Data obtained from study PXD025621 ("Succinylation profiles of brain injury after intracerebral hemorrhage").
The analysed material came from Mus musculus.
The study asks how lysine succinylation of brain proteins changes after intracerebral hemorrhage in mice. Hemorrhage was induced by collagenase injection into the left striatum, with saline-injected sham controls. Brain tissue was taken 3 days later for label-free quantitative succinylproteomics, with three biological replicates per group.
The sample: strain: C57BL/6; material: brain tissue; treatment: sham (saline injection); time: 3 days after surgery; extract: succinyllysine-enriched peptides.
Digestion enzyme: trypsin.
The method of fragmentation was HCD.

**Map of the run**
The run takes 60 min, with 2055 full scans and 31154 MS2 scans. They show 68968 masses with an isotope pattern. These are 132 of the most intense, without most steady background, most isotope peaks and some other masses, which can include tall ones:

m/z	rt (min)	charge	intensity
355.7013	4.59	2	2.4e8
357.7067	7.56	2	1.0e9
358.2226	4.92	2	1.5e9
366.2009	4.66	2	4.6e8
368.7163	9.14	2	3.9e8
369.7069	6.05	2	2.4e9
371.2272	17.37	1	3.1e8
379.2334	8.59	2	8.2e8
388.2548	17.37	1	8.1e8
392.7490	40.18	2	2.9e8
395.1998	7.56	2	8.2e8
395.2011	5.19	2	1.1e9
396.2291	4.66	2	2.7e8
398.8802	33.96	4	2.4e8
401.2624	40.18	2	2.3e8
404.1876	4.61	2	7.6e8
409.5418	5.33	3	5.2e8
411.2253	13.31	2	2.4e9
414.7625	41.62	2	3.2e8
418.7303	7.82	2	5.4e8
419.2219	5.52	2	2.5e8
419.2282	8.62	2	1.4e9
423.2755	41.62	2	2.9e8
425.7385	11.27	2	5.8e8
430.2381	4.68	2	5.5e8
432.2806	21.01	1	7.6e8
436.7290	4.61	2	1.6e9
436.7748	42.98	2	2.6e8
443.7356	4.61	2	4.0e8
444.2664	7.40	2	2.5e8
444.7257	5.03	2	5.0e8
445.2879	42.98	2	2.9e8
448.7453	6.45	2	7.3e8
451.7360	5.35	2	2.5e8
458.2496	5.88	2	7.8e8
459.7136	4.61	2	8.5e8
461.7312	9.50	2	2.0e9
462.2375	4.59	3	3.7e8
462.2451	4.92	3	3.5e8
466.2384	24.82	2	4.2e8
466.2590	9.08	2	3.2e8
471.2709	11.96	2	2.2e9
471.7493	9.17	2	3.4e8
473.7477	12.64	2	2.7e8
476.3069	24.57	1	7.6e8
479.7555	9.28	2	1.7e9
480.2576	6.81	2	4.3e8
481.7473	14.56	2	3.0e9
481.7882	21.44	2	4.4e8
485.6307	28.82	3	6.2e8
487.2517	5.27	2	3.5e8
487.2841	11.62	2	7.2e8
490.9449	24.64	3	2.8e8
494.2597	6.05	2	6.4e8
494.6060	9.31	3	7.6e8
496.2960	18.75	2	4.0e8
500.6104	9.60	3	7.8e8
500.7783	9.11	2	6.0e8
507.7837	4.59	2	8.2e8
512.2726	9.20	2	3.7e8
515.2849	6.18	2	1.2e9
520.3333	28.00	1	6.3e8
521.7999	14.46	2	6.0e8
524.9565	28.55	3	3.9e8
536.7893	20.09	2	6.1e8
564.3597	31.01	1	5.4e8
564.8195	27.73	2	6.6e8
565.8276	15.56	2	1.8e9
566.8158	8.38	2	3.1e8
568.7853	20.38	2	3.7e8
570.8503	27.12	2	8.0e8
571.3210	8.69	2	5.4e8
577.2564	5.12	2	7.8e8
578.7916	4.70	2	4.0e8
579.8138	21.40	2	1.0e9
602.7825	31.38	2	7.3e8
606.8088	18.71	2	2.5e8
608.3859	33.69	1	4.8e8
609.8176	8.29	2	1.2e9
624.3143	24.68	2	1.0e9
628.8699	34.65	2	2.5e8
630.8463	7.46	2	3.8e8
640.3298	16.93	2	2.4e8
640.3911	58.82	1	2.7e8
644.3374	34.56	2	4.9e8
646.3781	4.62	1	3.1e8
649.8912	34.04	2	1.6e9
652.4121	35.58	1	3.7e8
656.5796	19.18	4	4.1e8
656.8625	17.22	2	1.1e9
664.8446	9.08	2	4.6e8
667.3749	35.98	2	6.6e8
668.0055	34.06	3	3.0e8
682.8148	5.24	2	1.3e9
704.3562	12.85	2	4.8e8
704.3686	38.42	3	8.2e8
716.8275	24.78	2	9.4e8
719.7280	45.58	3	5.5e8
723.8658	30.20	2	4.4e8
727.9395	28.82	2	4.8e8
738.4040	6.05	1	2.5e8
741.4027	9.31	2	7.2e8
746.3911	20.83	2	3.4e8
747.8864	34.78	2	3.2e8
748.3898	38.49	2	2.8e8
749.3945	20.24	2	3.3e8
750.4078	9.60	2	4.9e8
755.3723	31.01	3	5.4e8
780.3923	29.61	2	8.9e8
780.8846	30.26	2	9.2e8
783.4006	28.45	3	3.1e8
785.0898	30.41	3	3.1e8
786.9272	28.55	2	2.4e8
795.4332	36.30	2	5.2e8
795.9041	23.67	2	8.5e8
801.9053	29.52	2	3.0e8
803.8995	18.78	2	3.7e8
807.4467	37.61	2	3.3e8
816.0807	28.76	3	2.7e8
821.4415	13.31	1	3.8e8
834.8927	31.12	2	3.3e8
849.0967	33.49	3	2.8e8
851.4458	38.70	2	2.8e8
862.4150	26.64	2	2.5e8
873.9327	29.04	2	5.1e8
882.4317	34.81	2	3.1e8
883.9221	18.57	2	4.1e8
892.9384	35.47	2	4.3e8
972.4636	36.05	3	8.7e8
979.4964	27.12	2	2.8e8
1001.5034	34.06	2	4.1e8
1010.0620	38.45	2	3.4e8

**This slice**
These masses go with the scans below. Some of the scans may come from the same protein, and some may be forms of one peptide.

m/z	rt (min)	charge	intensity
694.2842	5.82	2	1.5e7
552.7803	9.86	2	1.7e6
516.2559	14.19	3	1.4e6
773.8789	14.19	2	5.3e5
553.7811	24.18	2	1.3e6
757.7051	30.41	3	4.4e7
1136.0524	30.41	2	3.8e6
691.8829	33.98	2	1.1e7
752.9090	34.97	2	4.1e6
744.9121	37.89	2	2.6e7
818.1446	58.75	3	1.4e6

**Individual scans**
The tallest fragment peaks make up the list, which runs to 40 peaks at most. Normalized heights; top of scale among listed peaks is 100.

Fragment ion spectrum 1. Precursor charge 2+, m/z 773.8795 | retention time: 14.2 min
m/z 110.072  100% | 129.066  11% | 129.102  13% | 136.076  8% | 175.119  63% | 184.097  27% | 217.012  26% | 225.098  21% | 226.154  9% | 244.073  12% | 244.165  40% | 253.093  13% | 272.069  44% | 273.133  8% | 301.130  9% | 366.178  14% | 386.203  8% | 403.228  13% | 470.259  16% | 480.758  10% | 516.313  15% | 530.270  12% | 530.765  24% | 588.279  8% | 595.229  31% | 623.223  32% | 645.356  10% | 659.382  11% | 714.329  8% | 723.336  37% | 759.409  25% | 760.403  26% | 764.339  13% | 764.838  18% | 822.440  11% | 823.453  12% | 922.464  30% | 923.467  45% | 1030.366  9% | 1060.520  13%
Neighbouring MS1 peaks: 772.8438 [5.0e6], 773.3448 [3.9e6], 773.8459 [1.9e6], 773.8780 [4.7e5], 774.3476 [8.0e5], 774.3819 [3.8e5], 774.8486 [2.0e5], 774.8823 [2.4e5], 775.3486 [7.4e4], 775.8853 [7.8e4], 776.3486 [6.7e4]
Top hit: K(+100.02)HNLASYYPEPK [tentative, 40%]
Source protein: NADP-dependent malic enzyme, mitochondrial (Me3, Q8BMF3), if the peptide is right
Assignments:
244.165 y(2)
470.259 y(4)
366.178 b(2)
129.102 y(1)-H2O
226.154 y(2)-H2O
386.203 NLAS internal
110.072 imm H
136.076 imm Y

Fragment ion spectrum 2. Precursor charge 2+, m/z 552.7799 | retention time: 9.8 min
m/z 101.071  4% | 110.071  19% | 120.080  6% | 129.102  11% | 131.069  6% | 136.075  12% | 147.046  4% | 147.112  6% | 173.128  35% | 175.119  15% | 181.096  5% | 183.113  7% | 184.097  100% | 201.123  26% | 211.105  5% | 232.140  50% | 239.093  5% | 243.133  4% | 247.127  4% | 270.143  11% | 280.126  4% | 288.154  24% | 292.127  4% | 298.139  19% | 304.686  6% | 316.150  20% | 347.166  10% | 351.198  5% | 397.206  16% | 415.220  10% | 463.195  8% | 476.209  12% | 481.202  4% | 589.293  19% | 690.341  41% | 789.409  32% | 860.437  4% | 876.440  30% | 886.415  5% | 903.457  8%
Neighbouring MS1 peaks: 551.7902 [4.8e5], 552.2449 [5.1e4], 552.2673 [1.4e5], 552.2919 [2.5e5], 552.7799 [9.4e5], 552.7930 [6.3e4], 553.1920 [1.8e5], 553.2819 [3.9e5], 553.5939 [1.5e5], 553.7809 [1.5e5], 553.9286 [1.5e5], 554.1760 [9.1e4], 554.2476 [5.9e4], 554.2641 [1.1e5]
Top hit: K(+100.02)SVTLEDGR [good, 90%]
Source protein: NADP-dependent malic enzyme, mitochondrial (Me3, Q8BMF3)
Assignments:
175.119 y(1)
232.140 y(2)
347.166 y(3)
476.209 y(4)
589.293 y(5)
690.341 y(6)
789.409 y(7)
876.440 y(8)
316.150 b(2)
415.220 b(3)
298.139 b(2)-H2O
397.206 b(3)-H2O
201.123 a(1)
288.154 a(2)
243.133 LE internal

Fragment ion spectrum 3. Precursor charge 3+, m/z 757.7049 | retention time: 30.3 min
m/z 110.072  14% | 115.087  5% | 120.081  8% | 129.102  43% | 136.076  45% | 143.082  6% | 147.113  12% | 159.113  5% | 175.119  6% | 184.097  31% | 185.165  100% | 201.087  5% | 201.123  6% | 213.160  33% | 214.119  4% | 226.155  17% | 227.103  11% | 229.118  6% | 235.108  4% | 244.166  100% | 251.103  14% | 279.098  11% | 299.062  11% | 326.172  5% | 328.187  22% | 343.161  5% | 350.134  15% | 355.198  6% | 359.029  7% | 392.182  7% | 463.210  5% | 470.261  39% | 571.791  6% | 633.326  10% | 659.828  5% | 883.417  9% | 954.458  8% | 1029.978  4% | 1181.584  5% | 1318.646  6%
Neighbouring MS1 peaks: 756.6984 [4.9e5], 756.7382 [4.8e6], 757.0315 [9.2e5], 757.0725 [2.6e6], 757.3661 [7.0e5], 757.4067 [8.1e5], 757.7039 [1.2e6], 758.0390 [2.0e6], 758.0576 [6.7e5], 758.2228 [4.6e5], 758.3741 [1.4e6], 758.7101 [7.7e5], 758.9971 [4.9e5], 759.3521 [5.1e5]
Top hit: VLDYAYK(+100.02)HNLASYYPEPK [firm, 99%]
Source protein: NADP-dependent malic enzyme, mitochondrial (Me3, Q8BMF3)
Assignments:
147.113 y(1)
244.166 y(2)
470.261 y(4)
633.326 y(5)
883.417 y(7)
954.458 y(8)
1181.584 y(10)
1318.646 y(11)
659.828 y(11) 2+
1029.978 y(16) 2+
213.160 b(2)
328.187 b(3)
129.102 y(1)-H2O
226.155 y(2)-H2O
355.198 y(3)-H2O
185.165 a(2)
201.123 LD-CO internal
227.103 PE internal
229.118 LD internal
235.108 YA internal
251.103 SY internal
279.098 DY internal
350.134 DYA internal
392.182 YK(+100.02) internal
110.072 imm H
136.076 imm Y

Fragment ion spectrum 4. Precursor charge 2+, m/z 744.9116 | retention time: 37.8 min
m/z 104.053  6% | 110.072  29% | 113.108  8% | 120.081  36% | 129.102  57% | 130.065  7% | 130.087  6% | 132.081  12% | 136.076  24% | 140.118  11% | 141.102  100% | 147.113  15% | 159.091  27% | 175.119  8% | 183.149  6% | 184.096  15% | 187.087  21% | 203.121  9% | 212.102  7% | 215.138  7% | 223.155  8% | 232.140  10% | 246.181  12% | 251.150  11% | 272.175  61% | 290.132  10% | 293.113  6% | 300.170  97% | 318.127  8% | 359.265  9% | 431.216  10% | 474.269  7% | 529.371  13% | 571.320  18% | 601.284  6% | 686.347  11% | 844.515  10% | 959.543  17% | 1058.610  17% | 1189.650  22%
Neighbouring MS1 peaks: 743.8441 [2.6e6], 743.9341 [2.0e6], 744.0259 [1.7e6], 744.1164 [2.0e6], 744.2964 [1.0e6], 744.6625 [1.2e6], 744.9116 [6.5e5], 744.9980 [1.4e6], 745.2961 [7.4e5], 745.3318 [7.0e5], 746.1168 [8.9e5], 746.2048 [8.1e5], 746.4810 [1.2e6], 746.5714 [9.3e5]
Top hit: IWMVDSK(+100.02)GLIVK [firm, 99%]
Source protein: NADP-dependent malic enzyme, mitochondrial (Me3, Q8BMF3)
Assignments:
147.113 y(1)
246.181 y(2)
359.265 y(3)
529.371 y(5)
844.515 y(7)
959.543 y(8)
1058.610 y(9)
1189.650 y(10)
300.170 b(2)
431.216 b(3)
129.102 y(1)-H2O
130.087 y(1)-NH3
272.175 a(2)
290.132 WM-CO internal
318.127 WM internal
104.053 imm M
159.091 imm W

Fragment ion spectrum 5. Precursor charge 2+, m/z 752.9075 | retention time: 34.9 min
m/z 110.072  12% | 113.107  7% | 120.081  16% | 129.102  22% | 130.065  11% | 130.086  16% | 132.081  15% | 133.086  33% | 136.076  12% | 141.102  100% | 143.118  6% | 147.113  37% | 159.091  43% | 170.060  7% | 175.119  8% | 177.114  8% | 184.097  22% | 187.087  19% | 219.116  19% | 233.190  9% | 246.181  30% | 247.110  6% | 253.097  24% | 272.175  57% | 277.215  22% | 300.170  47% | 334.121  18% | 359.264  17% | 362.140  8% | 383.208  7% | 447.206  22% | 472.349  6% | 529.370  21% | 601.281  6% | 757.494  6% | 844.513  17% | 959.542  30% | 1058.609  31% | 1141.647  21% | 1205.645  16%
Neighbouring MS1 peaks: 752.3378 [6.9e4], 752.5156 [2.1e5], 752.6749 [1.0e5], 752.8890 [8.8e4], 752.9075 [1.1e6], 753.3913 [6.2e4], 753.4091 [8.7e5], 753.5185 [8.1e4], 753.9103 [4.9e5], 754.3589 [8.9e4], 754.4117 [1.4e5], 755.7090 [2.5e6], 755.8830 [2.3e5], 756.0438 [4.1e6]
Compared with scan 4, the neutral mass is about 15.99 Da heavier. The peaks in common include that scan's b(2), y(1), y(2), y(3), y(5), y(7), y(8) and y(9). Shifted by that mass: scan 4's b(3) to 447.206, y(10) to 1205.645.
Top hit: IWM(+15.99)VDSK(+100.02)GLIVK [firm, 99%]
Source protein: NADP-dependent malic enzyme, mitochondrial (Me3, Q8BMF3)
Assignments:
147.113 y(1)
246.181 y(2)
359.264 y(3)
472.349 y(4)
529.370 y(5)
844.513 y(7)
959.542 y(8)
1058.609 y(9)
1205.645 y(10)
300.170 b(2)
447.206 b(3)
129.102 y(1)-H2O
130.086 y(1)-NH3
1141.647 y(10)-CH4SO
383.208 b(3)-CH4SO
272.175 a(2)
219.116 M(+15.99)V-CO internal
247.110 M(+15.99)V internal
334.121 WM(+15.99) internal
362.140 M(+15.99)VD internal
159.091 imm W

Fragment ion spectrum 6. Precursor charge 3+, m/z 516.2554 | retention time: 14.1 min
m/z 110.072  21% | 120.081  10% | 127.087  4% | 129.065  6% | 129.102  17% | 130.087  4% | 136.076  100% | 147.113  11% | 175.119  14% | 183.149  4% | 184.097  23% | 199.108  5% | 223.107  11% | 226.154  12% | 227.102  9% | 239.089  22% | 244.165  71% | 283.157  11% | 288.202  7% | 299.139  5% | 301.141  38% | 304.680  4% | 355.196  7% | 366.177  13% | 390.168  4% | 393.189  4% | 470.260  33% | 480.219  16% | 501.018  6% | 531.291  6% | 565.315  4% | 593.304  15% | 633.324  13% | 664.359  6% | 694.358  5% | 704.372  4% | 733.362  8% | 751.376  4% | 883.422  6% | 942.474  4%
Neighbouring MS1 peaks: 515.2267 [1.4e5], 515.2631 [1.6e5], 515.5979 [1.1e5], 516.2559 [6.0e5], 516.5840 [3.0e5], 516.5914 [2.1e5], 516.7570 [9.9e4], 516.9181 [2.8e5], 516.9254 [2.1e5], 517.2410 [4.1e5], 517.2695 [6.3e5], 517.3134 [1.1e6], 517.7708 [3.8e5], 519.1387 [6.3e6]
Relative to scan 3, this peptide measures about 724.35 Da lighter. Shared peaks include that scan's y(1), y(2), y(4), y(5) and y(7).
Top hit: K(+100.02)HNLASYYPEPK [good, 90%]
Source protein: NADP-dependent malic enzyme, mitochondrial (Me3, Q8BMF3)
Assignments:
147.113 y(1)
244.165 y(2)
470.260 y(4)
633.324 y(5)
883.422 y(7)
366.177 b(2)
480.219 b(3)
593.304 b(4)
751.376 b(6)
129.102 y(1)-H2O
130.087 y(1)-NH3
226.154 y(2)-H2O
355.196 y(3)-H2O
733.362 b(6)-H2O
199.108 PE-CO internal
227.102 PE internal
390.168 YPE internal
110.072 imm H
136.076 imm Y

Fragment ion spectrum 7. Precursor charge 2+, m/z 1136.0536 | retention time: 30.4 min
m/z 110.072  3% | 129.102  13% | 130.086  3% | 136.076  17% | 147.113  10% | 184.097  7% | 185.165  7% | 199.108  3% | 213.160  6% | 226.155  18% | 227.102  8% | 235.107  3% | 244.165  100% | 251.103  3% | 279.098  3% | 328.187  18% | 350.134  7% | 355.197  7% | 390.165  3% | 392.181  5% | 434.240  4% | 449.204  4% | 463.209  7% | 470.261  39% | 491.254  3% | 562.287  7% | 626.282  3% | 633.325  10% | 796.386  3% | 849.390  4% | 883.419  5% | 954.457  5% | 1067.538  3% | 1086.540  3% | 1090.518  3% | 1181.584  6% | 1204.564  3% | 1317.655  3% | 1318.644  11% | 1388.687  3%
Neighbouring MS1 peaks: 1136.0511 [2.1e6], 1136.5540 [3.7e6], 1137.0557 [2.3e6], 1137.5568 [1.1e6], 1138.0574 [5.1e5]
The same neutral mass as scan 3, at another charge and at about the same time. The peaks in common include scan 3's y(1), y(2), y(4), y(5), y(7), y(8), y(10) and y(11).
Top hit: VLDYAYK(+100.02)HNLASYYPEPK [firm, 99%]
Source protein: NADP-dependent malic enzyme, mitochondrial (Me3, Q8BMF3)
Assignments:
147.113 y(1)
244.165 y(2)
470.261 y(4)
633.325 y(5)
796.386 y(6)
883.419 y(7)
954.457 y(8)
1067.538 y(9)
1181.584 y(10)
1318.644 y(11)
213.160 b(2)
328.187 b(3)
491.254 b(4)
562.287 b(5)
1090.518 b(8)
1204.564 b(9)
1317.655 b(10)
1388.687 b(11)
129.102 y(1)-H2O
130.086 y(1)-NH3
226.155 y(2)-H2O
355.197 y(3)-H2O
185.165 a(2)
199.108 PE-CO internal
227.102 PE internal
235.107 YA internal
251.103 SY internal
279.098 DY internal
350.134 DYA internal
390.165 YPE internal
392.181 YK(+100.02) internal
626.282 YAYK(+100.02) internal
110.072 imm H
136.076 imm Y

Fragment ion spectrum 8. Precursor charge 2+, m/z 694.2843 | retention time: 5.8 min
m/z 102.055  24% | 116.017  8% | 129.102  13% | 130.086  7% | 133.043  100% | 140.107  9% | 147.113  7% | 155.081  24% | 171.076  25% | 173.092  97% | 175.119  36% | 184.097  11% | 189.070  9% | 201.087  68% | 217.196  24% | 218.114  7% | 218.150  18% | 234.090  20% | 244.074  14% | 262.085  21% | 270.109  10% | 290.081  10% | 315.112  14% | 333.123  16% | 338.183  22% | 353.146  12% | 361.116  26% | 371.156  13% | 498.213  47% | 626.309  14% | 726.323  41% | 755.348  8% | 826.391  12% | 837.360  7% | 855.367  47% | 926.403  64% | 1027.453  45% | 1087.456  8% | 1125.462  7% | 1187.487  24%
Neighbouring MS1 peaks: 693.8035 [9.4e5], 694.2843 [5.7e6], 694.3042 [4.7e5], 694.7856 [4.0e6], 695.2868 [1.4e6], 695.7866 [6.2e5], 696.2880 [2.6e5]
Top hit: AEC(+57.02)TAEK(+100.02)C(+57.02)YR [firm, 99%]
Source protein: NADP-dependent malic enzyme, mitochondrial (Me3, Q8BMF3)
Assignments:
175.119 y(1)
338.183 y(2)
498.213 y(3)
726.323 y(4)
855.367 y(5)
926.403 y(6)
1027.453 y(7)
1187.487 y(8)
201.087 b(2)
361.116 b(3)
837.360 y(5)-H2O
173.092 a(2)
333.123 a(3)
234.090 C(+57.02)T-CO internal
244.074 C(+57.02)T-H2O internal
262.085 C(+57.02)T internal
290.081 EC(+57.02) internal
102.055 imm E
133.043 imm C(cam)

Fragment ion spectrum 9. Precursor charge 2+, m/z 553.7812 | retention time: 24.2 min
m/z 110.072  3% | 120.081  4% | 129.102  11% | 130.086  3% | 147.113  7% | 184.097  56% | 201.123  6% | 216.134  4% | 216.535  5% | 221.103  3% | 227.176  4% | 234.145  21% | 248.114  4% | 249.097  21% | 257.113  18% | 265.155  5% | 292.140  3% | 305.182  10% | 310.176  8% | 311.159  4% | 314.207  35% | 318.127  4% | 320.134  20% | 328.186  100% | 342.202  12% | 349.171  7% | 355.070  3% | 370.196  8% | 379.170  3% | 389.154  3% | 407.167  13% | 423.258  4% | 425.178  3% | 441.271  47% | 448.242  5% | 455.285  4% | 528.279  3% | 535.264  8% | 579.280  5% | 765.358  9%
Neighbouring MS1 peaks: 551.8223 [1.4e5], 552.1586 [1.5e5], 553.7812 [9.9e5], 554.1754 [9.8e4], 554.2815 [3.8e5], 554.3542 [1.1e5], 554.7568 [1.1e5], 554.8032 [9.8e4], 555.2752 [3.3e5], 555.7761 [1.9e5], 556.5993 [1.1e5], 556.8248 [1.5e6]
Top hit: K(+100.02)IWMVDSK [firm, 99%]
Source protein: NADP-dependent malic enzyme, mitochondrial (Me3, Q8BMF3)
Assignments:
147.113 y(1)
234.145 y(2)
349.171 y(3)
448.242 y(4)
579.280 y(5)
765.358 y(6)
342.202 b(2)
528.279 b(3)
129.102 y(1)-H2O
130.086 y(1)-NH3
216.134 y(2)-H2O
201.123 a(1)
314.207 a(2)

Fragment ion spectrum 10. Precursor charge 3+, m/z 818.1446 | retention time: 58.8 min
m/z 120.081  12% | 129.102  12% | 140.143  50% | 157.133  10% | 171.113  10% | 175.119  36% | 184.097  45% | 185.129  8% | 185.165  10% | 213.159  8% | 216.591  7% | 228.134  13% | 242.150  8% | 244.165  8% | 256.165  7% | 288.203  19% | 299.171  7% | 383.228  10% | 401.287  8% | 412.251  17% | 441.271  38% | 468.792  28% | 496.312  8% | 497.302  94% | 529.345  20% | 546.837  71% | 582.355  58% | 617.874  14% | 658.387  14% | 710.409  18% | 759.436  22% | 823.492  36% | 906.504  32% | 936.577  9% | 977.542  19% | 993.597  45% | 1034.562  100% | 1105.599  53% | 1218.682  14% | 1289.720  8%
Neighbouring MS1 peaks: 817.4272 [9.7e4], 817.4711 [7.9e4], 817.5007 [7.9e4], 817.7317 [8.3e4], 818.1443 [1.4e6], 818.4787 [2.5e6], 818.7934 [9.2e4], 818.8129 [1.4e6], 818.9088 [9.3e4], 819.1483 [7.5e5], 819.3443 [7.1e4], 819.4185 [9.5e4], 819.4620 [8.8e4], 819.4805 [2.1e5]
Top hit: LVK(+100.02)PTAIIGVAAIAGAFTEQILR [firm, 99%]
Source protein: NADP-dependent malic enzyme, mitochondrial (Me3, Q8BMF3)
Assignments:
175.119 y(1)
288.203 y(2)
401.287 y(3)
529.345 y(4)
658.387 y(5)
759.436 y(6)
906.504 y(7)
977.542 y(8)
1034.562 y(9)
1105.599 y(10)
1218.682 y(11)
1289.720 y(12)
213.159 b(2)
441.271 b(3)
710.409 b(6)
823.492 b(7)
412.251 b(7) 2+
936.577 b(8)
468.792 b(8) 2+
993.597 b(9)
497.302 b(9) 2+
546.837 b(10) 2+
582.355 b(11) 2+
617.874 b(12) 2+
185.165 a(2)
157.133 AI-CO internal
171.113 IG internal
185.129 AI internal
228.134 GVA internal
242.150 QI internal
256.165 AAI internal
299.171 GVAA internal
383.228 PTAI internal
496.312 PTAII internal
120.081 imm F

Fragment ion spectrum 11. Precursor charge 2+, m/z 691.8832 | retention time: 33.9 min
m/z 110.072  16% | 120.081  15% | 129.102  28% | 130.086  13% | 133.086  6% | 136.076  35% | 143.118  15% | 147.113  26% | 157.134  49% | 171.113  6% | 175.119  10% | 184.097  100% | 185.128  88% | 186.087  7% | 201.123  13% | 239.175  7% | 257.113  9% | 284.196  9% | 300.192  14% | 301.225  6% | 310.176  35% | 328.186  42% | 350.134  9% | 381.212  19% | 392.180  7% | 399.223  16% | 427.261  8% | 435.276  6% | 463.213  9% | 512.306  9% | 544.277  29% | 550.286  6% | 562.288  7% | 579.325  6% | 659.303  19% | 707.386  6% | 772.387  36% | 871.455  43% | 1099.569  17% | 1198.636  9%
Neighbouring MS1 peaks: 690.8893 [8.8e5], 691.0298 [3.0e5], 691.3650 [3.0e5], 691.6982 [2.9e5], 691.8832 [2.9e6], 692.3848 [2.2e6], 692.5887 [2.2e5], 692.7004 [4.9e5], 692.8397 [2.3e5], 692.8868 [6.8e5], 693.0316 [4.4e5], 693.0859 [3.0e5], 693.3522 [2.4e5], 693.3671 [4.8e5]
Top hit: IAVK(+100.02)VLDYAYK [firm, 99%]
Source protein: NADP-dependent malic enzyme, mitochondrial (Me3, Q8BMF3)
Assignments:
147.113 y(1)
310.176 y(2)
381.212 y(3)
544.277 y(4)
659.303 y(5)
772.387 y(6)
871.455 y(7)
1099.569 y(8)
550.286 y(8) 2+
1198.636 y(9)
185.128 b(2)
284.196 b(3)
512.306 b(4)
129.102 y(1)-H2O
130.086 y(1)-NH3
157.134 a(2)
143.118 AV-CO internal
171.113 AV internal
300.192 VK(+100.02)-CO internal
328.186 VK(+100.02) internal
350.134 DYA internal
392.180 LDY internal
399.223 AVK(+100.02) internal
136.076 imm Y

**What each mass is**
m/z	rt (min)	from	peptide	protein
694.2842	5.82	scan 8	AEC(+57.02)TAEK(+100.02)C(+57.02)YR	Me3
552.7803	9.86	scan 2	K(+100.02)SVTLEDGR	Me3
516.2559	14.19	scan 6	K(+100.02)HNLASYYPEPK	Me3
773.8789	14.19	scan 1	K(+100.02)HNLASYYPEPK (only a guess)	Me3, if the peptide is right
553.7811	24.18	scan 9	K(+100.02)IWMVDSK	Me3
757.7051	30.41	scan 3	VLDYAYK(+100.02)HNLASYYPEPK	Me3
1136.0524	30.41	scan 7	VLDYAYK(+100.02)HNLASYYPEPK	Me3
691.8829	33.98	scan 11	IAVK(+100.02)VLDYAYK	Me3
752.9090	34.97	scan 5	IWM(+15.99)VDSK(+100.02)GLIVK	Me3
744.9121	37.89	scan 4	IWMVDSK(+100.02)GLIVK	Me3
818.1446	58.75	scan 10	LVK(+100.02)PTAIIGVAAIAGAFTEQILR	Me3

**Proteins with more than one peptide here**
- Scans 2, 3, 4, 5, 6, 7, 8, 9, 10 and 11: 8 peptides of NADP-dependent malic enzyme, mitochondrial (Me3, Q8BMF3). These scans cover residues 365-377, 405-427, 448-457, 472-480 and 548-569 of its 604 residues. Scan 1 may belong here too.